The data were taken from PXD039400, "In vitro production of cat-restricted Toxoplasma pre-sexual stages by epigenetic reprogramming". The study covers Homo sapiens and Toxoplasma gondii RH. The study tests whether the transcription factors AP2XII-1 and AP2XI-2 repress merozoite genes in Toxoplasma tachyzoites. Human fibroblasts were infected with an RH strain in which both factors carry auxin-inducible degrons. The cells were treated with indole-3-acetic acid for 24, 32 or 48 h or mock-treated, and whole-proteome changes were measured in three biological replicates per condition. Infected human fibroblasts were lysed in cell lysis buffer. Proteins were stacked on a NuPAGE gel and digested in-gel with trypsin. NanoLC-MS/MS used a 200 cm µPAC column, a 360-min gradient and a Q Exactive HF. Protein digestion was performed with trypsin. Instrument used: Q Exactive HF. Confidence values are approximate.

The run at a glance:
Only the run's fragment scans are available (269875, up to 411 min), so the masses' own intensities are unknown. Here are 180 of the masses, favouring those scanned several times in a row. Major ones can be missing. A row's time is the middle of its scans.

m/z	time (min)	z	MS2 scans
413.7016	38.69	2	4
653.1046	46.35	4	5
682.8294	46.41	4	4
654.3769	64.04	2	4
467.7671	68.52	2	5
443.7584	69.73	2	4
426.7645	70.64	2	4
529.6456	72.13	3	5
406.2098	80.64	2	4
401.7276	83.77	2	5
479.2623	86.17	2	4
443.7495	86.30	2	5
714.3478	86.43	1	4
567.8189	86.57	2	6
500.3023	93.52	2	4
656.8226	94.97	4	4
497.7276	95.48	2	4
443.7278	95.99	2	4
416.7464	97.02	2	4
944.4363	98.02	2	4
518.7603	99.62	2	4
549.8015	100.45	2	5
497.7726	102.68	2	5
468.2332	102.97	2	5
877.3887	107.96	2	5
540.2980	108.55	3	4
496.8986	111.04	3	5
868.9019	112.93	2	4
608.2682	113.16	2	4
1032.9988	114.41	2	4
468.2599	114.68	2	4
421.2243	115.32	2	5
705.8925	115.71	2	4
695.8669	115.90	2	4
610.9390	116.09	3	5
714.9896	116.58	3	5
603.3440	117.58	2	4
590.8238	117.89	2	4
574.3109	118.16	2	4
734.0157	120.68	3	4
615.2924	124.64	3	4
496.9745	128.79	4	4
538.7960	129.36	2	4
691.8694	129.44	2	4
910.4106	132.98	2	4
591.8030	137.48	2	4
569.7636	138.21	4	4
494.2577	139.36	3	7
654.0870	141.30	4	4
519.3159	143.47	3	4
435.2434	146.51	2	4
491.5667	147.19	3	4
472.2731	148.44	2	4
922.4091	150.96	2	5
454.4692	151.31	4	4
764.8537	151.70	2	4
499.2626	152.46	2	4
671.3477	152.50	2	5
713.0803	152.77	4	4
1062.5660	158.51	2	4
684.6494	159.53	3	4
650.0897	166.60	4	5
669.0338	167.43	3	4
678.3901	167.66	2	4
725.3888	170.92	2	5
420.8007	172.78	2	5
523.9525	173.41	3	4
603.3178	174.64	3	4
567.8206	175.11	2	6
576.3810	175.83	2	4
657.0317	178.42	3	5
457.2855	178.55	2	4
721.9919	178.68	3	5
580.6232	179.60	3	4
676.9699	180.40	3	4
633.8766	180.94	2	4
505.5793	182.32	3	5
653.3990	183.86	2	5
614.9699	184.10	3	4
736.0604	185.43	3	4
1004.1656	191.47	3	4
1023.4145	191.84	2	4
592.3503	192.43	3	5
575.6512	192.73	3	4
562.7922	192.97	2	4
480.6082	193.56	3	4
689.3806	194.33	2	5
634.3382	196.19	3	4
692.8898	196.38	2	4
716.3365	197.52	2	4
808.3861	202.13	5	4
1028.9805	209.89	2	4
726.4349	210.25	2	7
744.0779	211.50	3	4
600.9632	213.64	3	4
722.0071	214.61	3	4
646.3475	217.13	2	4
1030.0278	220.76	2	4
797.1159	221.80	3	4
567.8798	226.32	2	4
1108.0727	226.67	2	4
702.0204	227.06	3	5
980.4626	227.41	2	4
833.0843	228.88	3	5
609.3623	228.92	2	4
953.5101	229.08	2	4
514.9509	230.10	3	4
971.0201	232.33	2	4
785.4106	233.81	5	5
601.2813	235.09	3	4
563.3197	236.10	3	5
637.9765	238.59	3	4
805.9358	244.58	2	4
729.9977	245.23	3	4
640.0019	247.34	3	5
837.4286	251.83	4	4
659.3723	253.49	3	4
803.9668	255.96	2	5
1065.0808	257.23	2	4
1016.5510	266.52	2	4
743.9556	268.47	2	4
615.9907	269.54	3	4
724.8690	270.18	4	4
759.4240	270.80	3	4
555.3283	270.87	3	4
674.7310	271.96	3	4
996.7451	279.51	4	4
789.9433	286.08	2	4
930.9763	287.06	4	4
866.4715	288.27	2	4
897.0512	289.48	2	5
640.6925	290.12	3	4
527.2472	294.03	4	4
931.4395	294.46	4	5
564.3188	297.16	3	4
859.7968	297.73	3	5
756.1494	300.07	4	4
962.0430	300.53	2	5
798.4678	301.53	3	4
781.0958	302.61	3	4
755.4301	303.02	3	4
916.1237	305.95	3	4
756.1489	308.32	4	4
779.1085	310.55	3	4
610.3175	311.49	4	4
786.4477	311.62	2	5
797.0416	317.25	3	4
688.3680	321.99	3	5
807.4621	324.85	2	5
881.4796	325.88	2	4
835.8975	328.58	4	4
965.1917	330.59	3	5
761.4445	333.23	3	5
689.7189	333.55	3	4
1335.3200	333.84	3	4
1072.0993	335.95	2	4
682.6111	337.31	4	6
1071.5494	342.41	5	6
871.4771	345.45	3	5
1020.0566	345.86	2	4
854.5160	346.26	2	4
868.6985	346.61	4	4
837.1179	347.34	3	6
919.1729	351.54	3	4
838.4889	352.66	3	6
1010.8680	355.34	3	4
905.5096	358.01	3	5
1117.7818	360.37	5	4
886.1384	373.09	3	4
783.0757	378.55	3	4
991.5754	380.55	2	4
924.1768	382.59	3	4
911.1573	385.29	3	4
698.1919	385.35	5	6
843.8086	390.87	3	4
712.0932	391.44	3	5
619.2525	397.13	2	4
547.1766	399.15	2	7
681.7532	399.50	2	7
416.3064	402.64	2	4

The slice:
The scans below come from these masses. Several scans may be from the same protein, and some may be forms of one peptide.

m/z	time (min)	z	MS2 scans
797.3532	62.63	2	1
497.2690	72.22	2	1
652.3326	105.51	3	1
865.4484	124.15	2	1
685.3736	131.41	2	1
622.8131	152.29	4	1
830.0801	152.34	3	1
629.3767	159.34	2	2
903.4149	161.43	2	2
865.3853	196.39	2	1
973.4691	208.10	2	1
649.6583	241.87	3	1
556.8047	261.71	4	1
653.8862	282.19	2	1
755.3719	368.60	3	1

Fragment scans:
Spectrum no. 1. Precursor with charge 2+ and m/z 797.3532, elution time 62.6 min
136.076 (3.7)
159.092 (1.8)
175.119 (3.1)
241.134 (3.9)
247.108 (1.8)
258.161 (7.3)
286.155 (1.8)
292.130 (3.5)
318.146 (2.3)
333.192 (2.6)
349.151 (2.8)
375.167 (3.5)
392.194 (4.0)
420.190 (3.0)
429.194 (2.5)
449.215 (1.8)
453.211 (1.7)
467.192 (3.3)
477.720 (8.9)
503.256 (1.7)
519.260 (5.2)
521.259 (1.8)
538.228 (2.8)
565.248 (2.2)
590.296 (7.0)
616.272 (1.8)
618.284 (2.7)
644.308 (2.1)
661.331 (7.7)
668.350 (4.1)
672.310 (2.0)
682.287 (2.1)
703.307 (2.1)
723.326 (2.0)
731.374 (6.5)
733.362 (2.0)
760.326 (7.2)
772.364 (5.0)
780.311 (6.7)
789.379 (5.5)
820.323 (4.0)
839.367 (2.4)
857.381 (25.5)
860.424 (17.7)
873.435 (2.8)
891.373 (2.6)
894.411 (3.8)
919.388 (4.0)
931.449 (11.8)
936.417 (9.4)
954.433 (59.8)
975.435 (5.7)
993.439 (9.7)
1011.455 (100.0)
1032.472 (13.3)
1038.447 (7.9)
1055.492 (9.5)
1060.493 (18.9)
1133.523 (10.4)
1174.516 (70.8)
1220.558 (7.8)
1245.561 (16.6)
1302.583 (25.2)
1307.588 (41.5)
Fragment annotation:
136.076  Y immonium
175.119  y1
292.130  b3
318.146  internal YGP
349.151  b4
392.194  a5
420.190  b5
429.194  y7^2
453.211  y3
477.720  y8^2
565.248  b6-H2O
616.272  y4
703.307  y5
760.326  y6
839.367  y7-H2O
857.381  y7
936.417  y8-H2O
954.433  y8
993.439  y9-H2O
1011.455  y9
1174.516  y10
1245.561  y11
1302.583  y12
Putative peptide: GAYGAYGPPGSYYDR [confident]

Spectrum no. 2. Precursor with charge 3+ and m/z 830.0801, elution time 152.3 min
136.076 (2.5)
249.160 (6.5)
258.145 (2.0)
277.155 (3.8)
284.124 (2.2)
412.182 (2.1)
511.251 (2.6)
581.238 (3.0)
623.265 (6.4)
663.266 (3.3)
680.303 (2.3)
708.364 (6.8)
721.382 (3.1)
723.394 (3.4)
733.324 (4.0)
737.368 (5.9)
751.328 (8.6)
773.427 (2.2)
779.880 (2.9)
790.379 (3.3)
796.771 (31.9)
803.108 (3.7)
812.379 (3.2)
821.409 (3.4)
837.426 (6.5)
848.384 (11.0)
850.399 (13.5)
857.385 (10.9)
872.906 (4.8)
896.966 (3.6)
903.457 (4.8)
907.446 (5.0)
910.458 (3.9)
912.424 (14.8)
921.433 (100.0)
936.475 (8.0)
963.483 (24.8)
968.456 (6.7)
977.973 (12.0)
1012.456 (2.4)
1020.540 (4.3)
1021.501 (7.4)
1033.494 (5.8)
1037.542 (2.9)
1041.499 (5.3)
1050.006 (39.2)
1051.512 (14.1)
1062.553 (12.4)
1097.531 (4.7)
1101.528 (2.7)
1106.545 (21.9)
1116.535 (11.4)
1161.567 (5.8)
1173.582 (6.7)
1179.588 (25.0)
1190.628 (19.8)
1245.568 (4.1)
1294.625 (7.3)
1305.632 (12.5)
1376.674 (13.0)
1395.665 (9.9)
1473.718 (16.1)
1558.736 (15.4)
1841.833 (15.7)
Fragment annotation:
136.076  Y immonium
249.160  a2
258.145  y2-H2O
277.155  b2
284.124  internal PGE
663.266  internal PGEYTD
708.364  y5
779.880  y12^2
837.426  y6
872.906  y14^2
912.424  y15-H2O^2
921.433  y15^2
936.475  y7
977.973  y16^2
1021.501  y17^2
1033.494  b18^2
1041.499  y18-NH3^2
1050.006  y18^2
1051.512  y8
1097.531  y19-H2O^2
1106.545  y19^2
1161.567  y9-H2O
1179.588  y9
1294.625  y10
1395.665  y11
1558.736  y12
1841.833  y15
Putative peptide: IYIGSLPGEYTDKDVEREFEK [confident]
Probable second peptide in the scan: WPADQVLVQSMEEK, 2+, precursor 830.41. Ions: y6 751.328, y7 850.399, y8 963.483, b9 1037.542, y9 1062.553, y11 1305.632, y12 1376.674, y13 1473.718

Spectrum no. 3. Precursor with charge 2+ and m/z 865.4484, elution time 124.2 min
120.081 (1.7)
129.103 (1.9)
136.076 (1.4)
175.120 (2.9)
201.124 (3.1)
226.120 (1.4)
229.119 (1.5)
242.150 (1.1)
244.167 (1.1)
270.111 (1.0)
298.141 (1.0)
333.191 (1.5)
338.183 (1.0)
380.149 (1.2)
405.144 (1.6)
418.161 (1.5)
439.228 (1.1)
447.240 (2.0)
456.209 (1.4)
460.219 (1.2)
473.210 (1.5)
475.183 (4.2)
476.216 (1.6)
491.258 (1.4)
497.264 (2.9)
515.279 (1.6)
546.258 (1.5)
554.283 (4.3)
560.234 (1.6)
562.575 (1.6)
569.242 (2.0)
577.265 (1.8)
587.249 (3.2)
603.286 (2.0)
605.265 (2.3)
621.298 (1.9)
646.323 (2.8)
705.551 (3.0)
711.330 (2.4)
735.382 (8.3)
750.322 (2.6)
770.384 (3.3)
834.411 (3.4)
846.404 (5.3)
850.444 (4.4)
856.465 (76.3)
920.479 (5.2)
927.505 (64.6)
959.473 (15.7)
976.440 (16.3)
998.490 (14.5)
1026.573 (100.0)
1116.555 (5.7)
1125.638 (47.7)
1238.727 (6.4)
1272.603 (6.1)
Fragment annotation:
175.120  y1
201.124  internal SL
405.144  b4
577.265  a6
587.249  b6-H2O
605.265  b6
646.323  y6
856.465  y8
927.505  y9
1026.573  y10
1125.638  y11
1238.727  y12
Putative peptide: TGMDSLVVAPISQANAR [confident]

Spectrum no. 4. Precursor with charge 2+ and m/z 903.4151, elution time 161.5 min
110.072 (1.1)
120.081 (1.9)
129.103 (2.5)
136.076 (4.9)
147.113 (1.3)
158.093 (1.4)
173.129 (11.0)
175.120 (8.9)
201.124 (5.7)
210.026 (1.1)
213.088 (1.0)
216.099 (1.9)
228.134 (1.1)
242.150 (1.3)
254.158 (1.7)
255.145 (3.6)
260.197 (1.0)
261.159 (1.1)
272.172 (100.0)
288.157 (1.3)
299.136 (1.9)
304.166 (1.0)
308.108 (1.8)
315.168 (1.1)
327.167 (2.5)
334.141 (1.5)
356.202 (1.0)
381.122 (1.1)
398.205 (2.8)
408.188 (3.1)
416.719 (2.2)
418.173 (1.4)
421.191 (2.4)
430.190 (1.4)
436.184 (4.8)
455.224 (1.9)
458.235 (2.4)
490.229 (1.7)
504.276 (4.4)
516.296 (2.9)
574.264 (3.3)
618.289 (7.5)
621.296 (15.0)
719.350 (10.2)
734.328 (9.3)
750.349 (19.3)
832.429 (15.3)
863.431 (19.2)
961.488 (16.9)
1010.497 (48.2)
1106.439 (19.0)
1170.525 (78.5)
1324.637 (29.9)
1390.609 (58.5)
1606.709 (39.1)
Fragment annotation:
120.081  F immonium
136.076  Y immonium
158.093  y1-NH3
173.129  a2
175.120  y1
201.124  b2
213.088  internal DP
216.099  internal SGA
255.145  y2-NH3
261.159  internal FL
272.172  y2
288.157  b3
308.108  internal C[Carbamidomethyl]F
315.168  internal VSGA
327.167  b4-H2O
381.122  internal GYC[Carbamidomethyl]
398.205  b5-H2O
421.191  internal C[Carbamidomethyl]FL
455.224  b6-H2O
458.235  y4
618.289  b7-H2O
621.296  y5
750.349  y6
863.431  y7
1010.497  y8
1170.525  y9
1390.609  y11
Putative peptide: TVSGAGYC[Carbamidomethyl]FLEYADPR [confident]

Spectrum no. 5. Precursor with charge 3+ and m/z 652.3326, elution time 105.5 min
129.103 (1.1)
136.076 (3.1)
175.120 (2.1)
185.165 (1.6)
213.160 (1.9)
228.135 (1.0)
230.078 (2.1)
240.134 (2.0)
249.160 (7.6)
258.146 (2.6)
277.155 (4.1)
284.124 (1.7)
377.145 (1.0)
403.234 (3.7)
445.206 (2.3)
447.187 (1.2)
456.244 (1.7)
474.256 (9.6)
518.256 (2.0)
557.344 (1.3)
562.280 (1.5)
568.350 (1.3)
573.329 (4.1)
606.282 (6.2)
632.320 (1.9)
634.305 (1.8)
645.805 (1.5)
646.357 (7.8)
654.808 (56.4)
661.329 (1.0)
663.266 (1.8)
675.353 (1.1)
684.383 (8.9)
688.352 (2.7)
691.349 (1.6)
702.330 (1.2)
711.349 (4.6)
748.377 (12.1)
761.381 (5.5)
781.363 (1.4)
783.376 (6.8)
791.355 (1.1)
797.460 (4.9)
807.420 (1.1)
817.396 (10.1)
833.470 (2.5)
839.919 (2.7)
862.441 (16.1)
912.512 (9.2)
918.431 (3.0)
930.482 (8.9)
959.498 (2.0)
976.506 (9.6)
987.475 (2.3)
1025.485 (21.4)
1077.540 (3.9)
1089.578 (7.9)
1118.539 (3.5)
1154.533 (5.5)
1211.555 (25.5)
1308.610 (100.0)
Compared with scan 2, this peptide measures about 533.24 Da lighter. Recurring here: that scan's b2. Moved by the same mass: that scan's y5 to 175.120 (y1 here), y7 to 403.234 (y3 here), y9 to 646.357 (y5 here), y10 to 761.381 (y6 here), y12 to 1025.485 (y8 here).
Fragment annotation:
136.076  Y immonium
175.120  y1
240.134  internal IGS-H2O
249.160  a2
258.146  internal IGS
277.155  b2
284.124  internal PGE
403.234  y3
447.187  internal PGEY
518.256  y4
606.282  y10^2
645.805  y11-H2O^2
646.357  y5
654.808  y11^2
663.266  internal PGEYTD
711.349  y12^2
761.381  y6
783.376  y14^2
839.919  y15^2
1025.485  y8
1154.533  y9
1211.555  y10
1308.610  y11
Putative peptide: IYIGSLPGEYTDKDVER [confident]

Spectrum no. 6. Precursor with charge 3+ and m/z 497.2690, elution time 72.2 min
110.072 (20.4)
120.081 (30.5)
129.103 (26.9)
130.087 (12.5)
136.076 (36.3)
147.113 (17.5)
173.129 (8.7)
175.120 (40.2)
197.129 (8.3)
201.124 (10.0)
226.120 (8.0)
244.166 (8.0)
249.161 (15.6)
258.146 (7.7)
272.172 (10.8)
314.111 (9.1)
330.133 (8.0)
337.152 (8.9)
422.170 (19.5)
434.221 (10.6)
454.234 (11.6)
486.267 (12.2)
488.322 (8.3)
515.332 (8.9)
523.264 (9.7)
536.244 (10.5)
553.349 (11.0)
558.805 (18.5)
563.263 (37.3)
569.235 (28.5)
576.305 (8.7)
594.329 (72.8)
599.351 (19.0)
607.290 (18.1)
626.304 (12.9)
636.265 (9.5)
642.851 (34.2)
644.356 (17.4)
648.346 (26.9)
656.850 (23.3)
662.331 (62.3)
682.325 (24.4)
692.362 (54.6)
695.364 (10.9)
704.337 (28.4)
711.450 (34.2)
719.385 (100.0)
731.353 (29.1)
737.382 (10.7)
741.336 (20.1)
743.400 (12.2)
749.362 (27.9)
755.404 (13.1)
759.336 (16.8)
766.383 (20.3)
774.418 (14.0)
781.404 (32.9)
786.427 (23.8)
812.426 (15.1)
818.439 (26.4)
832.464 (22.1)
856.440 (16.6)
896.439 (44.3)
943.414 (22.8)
Fragment annotation: no ion series assigned
Putative peptide: no reliable match

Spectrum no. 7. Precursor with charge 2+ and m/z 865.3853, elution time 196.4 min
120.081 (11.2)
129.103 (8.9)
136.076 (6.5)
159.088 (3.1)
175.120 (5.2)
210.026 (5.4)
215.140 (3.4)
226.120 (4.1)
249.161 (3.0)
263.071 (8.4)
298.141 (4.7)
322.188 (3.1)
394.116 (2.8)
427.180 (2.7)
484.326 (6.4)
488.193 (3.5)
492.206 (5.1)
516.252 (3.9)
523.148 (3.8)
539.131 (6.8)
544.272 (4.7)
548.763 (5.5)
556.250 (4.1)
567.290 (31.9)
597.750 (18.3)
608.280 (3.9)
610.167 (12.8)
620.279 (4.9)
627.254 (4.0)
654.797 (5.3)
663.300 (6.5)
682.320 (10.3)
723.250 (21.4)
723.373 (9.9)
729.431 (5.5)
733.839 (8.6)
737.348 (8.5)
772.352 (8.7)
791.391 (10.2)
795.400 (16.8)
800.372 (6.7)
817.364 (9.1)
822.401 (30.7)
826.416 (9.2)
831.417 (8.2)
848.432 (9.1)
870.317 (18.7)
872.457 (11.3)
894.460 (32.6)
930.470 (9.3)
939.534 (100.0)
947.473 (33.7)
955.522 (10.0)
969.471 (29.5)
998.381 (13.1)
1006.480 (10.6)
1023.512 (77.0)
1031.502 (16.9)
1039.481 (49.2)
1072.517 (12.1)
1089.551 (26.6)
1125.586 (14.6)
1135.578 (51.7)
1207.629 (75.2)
Fragment annotation:
120.081  F immonium
175.120  y1
263.071  b2
322.188  y2
394.116  b3
523.148  b4
567.290  y5
682.320  y6
795.400  y7
894.460  y8
1006.480  y9-NH3
1023.512  y9
1207.629  y11
Putative peptide: DM[Oxidation]MEAIEVLDGSTFR [likely]; alternatively DMM[Oxidation]EAIEVLDGSTFR [unlikely]

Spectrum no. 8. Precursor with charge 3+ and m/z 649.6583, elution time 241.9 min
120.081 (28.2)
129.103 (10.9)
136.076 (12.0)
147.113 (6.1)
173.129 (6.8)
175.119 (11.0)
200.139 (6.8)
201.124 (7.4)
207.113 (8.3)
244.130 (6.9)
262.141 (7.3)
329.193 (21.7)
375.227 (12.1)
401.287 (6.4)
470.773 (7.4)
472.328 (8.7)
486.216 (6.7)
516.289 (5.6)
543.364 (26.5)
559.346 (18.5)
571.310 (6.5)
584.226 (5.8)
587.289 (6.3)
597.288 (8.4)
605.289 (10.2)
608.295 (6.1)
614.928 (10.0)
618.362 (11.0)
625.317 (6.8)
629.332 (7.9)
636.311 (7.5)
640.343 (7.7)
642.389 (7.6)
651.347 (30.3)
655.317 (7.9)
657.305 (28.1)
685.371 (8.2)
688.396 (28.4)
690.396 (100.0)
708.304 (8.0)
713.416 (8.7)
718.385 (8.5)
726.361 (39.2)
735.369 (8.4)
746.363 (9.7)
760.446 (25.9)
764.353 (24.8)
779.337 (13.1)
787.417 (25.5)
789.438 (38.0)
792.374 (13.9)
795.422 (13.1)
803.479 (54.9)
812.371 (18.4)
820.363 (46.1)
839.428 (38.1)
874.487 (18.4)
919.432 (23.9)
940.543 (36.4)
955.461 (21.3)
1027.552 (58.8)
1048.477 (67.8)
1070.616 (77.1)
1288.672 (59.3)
Fragment annotation:
120.081  F immonium
136.076  Y immonium
175.119  y1
207.113  a2
329.193  y3
470.773  y8^2
571.310  y10^2
690.396  y6
718.385  y12^2
803.479  y7
940.543  y8
1027.552  y9
1288.672  y11
Putative peptide: FSNYFFNSHIFTIPGR [confident]

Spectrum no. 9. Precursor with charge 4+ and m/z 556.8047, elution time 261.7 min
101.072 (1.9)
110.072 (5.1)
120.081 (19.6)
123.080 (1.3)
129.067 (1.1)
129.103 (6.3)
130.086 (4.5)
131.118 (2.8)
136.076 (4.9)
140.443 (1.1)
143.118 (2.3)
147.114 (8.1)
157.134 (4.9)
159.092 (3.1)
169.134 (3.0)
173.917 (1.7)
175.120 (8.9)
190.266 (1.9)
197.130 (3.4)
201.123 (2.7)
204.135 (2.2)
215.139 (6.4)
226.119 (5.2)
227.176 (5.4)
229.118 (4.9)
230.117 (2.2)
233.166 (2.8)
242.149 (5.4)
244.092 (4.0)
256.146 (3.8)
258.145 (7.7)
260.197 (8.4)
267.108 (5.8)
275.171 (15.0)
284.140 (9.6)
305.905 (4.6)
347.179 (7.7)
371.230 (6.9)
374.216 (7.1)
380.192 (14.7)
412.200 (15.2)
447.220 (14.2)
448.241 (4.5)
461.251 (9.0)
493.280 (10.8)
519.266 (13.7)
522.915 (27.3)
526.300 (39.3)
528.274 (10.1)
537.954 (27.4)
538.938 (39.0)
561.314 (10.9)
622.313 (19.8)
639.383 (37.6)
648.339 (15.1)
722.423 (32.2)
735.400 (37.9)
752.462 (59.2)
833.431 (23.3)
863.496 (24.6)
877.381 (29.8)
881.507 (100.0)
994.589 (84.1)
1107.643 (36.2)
Fragment annotation:
101.072  Q immonium
110.072  H immonium
129.103  y1-H2O
130.086  y1-NH3
147.114  y1
227.176  internal LL
242.149  b2
244.092  internal QD
260.197  y2
267.108  internal HE
371.230  y3-H2O
380.192  internal LHE
526.300  y4
639.383  y5
752.462  y6
863.496  y7-H2O
881.507  y7
994.589  y8
Putative peptide: IQDEENKM[Oxidation]LLLEILHEIK [probable]

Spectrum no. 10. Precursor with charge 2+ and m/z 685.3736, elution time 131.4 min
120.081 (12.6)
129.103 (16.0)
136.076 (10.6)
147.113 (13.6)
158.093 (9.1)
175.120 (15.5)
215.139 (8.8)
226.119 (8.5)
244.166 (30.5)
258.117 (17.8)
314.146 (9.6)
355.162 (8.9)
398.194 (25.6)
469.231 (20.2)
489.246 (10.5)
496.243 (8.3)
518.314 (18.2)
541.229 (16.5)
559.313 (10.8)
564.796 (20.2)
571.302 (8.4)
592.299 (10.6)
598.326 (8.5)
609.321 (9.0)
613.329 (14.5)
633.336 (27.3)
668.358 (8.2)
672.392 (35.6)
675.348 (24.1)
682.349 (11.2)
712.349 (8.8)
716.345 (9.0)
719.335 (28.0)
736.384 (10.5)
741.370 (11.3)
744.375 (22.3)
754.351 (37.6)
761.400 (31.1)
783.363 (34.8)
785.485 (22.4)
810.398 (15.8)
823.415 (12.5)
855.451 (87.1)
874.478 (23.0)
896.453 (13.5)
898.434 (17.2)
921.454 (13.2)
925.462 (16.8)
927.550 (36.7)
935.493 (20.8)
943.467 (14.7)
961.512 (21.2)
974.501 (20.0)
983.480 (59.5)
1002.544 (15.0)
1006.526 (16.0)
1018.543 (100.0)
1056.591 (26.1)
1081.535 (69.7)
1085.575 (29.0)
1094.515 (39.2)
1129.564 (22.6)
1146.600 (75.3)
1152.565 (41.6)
Fragment annotation:
129.103  y1-H2O
147.113  y1
158.093  a2
244.166  y2
314.146  b3
559.313  y5
672.392  y6
785.485  y7
927.550  y9
1056.591  y10
Putative peptide: NAQEAAILDSIPK [probable]

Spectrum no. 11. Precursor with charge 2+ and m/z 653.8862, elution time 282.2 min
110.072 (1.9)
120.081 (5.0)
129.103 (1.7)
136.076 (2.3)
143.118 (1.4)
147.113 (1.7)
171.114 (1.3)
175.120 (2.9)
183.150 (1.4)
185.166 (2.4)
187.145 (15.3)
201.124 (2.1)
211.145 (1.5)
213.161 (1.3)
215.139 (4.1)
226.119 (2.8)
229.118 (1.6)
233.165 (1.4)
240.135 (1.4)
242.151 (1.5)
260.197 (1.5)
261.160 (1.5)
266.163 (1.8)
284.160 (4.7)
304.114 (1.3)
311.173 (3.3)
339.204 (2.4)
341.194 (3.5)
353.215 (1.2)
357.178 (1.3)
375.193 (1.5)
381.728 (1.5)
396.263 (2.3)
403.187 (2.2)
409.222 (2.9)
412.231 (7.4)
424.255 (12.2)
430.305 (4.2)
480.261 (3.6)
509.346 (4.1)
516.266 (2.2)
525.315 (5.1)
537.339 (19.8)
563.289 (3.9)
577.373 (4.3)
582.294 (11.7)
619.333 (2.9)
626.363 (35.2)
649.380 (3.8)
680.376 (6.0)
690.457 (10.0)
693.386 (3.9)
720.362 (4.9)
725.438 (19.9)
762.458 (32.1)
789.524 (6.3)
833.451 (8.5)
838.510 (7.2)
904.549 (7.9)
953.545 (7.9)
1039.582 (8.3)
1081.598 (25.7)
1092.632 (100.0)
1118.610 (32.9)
Fragment annotation:
120.081  F immonium
129.103  y1-H2O
147.113  y1
187.145  a2
215.139  b2
260.197  y2
284.160  b3-H2O
304.114  internal STD
403.187  internal STDV
430.305  y4
577.373  y5
690.457  y6
789.524  y7
904.549  y8
1092.632  y10
Putative peptide: TISTDVLFGLLK [confident]
Probable second peptide in the scan: IPVNIPQLGADLVTIAGHK, 3+, precursor 652.72. Ions: b2 211.145, y3 341.194, y4 412.231, b4 424.255, y5 525.315, b5 537.339, y6 626.363, y9 953.545, y11 1081.598

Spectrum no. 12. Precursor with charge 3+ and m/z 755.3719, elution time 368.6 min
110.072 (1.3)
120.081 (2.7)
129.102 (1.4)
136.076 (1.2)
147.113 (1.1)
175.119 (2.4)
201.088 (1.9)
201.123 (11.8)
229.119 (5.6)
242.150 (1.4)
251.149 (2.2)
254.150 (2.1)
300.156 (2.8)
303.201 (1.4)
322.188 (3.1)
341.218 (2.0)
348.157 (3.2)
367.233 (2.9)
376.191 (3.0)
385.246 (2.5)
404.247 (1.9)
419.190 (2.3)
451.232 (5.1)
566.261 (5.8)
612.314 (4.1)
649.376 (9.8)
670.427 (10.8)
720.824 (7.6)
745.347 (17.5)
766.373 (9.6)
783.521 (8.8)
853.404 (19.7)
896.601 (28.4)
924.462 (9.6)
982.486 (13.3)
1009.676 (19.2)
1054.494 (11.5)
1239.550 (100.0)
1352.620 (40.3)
Fragment annotation:
110.072  H immonium
120.081  F immonium
175.119  y1
201.088  internal AE
201.123  a2
229.119  b2
251.149  internal HL
300.156  b3
322.188  y2
348.157  internal AEF
451.232  y3
566.261  y4
745.347  y13^2
766.373  y6
853.404  y7
982.486  y17^2
1239.550  y11
1352.620  y12
Putative peptide: DLAEFVVHLGEEASSLDEFR picked at isotope +1 [confident]

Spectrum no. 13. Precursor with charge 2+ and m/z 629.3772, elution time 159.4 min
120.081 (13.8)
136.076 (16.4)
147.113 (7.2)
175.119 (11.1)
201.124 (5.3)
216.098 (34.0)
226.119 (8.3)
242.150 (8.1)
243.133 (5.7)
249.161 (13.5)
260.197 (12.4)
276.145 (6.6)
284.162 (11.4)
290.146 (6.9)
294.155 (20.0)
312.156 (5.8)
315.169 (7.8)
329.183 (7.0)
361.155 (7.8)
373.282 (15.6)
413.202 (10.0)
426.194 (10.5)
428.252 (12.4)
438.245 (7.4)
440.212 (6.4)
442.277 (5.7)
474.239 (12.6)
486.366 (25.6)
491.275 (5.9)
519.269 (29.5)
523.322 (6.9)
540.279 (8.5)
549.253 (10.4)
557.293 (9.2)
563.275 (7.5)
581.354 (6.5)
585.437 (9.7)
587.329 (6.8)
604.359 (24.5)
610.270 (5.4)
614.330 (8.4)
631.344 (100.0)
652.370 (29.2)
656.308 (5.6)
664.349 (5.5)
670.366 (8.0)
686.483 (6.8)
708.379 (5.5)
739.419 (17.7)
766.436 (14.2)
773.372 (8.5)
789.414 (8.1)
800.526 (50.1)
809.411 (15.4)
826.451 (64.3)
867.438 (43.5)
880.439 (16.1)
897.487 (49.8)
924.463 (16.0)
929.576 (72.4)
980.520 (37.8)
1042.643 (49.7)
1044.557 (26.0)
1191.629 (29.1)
Fragment annotation:
147.113  y1
216.098  b2
260.197  y2
312.156  b3-NH3
315.169  internal NTV
329.183  b3
373.282  y3
428.252  internal NTVL
440.212  b4-H2O
486.366  y4
585.437  y5
686.483  y6
800.526  y7
929.576  y8
Putative peptide: TNLENTVLLLK [confident]

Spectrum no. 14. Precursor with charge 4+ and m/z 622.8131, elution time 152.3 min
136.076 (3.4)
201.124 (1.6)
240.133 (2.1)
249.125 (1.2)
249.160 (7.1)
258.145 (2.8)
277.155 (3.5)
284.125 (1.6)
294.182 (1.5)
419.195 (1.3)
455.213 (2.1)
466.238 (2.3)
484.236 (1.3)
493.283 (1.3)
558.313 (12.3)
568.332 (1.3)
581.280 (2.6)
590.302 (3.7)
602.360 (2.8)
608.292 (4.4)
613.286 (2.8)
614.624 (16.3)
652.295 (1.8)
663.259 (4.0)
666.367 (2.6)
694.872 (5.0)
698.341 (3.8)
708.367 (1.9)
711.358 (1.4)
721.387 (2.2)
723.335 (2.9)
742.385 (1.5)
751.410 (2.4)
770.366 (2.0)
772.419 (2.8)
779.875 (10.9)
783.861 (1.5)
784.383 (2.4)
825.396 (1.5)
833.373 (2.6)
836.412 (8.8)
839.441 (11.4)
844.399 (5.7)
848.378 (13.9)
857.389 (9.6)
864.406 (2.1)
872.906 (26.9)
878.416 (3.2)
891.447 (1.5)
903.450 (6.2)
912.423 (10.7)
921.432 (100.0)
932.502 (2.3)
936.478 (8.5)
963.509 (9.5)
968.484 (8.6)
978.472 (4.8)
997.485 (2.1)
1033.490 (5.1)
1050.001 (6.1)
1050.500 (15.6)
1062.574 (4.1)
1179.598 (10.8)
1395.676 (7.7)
The same neutral mass as scan 2, in a different charge state and at about the same time. Recurring here: scan 2's y5, y7, y9, y11, y12^2, y14^2, y15^2 and y18^2.
Fragment annotation:
136.076  Y immonium
201.124  internal SL
249.160  a2
258.145  y2-H2O
277.155  b2
284.125  internal PGE
590.302  y9^2
614.624  y15^3
663.259  internal PGEYTD
698.341  y11^2
708.367  y5
779.875  y12^2
844.399  y13^2
872.906  y14^2
912.423  y15-H2O^2
921.432  y15^2
936.478  y7
1050.001  y18^2
1179.598  y9
1395.676  y11
Putative peptide: IYIGSLPGEYTDKDVEREFEK [confident]

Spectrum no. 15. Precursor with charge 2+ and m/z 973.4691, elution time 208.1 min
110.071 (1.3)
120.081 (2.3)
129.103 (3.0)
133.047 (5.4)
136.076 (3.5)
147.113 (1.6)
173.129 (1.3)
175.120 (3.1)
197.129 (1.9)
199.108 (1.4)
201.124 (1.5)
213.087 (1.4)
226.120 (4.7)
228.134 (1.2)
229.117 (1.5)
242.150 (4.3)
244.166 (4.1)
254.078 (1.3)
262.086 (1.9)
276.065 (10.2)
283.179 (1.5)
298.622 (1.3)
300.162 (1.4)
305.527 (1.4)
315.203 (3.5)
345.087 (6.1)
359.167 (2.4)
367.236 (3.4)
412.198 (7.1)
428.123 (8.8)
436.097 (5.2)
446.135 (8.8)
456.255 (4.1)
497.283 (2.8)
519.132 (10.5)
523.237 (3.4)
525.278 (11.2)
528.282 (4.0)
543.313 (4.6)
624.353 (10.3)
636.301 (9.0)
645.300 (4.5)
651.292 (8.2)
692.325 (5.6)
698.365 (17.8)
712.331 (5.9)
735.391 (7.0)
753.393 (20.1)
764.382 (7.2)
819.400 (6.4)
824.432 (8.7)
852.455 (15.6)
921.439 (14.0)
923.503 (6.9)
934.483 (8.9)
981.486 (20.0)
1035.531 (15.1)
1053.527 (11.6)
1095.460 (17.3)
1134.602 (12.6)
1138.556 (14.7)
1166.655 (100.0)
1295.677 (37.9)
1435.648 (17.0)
Fragment annotation:
129.103  y1-H2O
147.113  y1
244.166  y2
276.065  b2
315.203  y3
412.198  internal PQW
436.097  b3
519.132  b4-H2O
528.282  internal WLVE
543.313  y5
624.353  internal PQWLV
753.393  internal PQWLVE
1166.655  y10
Putative peptide: DC[Carbamidomethyl]C[Carbamidomethyl]TIEPQWLVEVAPK picked at isotope +1 [confident]

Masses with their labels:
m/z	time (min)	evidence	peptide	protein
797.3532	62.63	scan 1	GAYGAYGPPGSYYDR	RNA recognition motif-containing protein (A0A7J6JU32)
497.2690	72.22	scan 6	no label	-
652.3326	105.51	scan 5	IYIGSLPGEYTDKDVER	RNA recognition motif-containing protein (A0A7J6JU32)
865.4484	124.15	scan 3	TGMDSLVVAPISQANAR	RNA helicase (B9PK74)
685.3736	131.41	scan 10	NAQEAAILDSIPK	RNA helicase (B9PK74)
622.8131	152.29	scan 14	IYIGSLPGEYTDKDVEREFEK	RNA recognition motif-containing protein (A0A7J6JU32)
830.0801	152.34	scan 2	IYIGSLPGEYTDKDVEREFEK	RNA recognition motif-containing protein (A0A7J6JU32)
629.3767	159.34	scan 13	TNLENTVLLLK	RNA helicase (B9PK74)
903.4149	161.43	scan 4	TVSGAGYC[Carbamidomethyl]FLEYADPR	RNA recognition motif-containing protein (A0A7J6JU32)
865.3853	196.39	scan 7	DM[Oxidation]MEAIEVLDGSTFR (site uncertain)	RNA recognition motif-containing protein (A0A7J6JU32)
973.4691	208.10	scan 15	DC[Carbamidomethyl]C[Carbamidomethyl]TIEPQWLVEVAPK picked at isotope +1	RNA helicase (B9PK74)
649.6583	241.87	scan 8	FSNYFFNSHIFTIPGR	RNA helicase (B9PK74)
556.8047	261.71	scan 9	IQDEENKM[Oxidation]LLLEILHEIK	ERO1A
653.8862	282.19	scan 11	TISTDVLFGLLK	RNA helicase (B9PK74)
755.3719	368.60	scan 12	DLAEFVVHLGEEASSLDEFR picked at isotope +1	RNA helicase (B9PK74)

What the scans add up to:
- Scans 1, 2, 4, 5, 7 and 14: 5 peptides of RNA recognition motif-containing protein (TGRH88_059450, A0A7J6JU32, Toxoplasma gondii). These scans cover residues 17-37, 49-64, 170-184 and 309-323 of its 351 residues.
- Scans 3, 8, 10, 11, 12, 13 and 15: 7 peptides of RNA helicase (BN1205_096380, B9PK74, Toxoplasma gondii). These scans cover residues 27-46, 478-490, 678-689, 712-727, 857-873, 911-921 and 1152-1167 of its 1206 residues.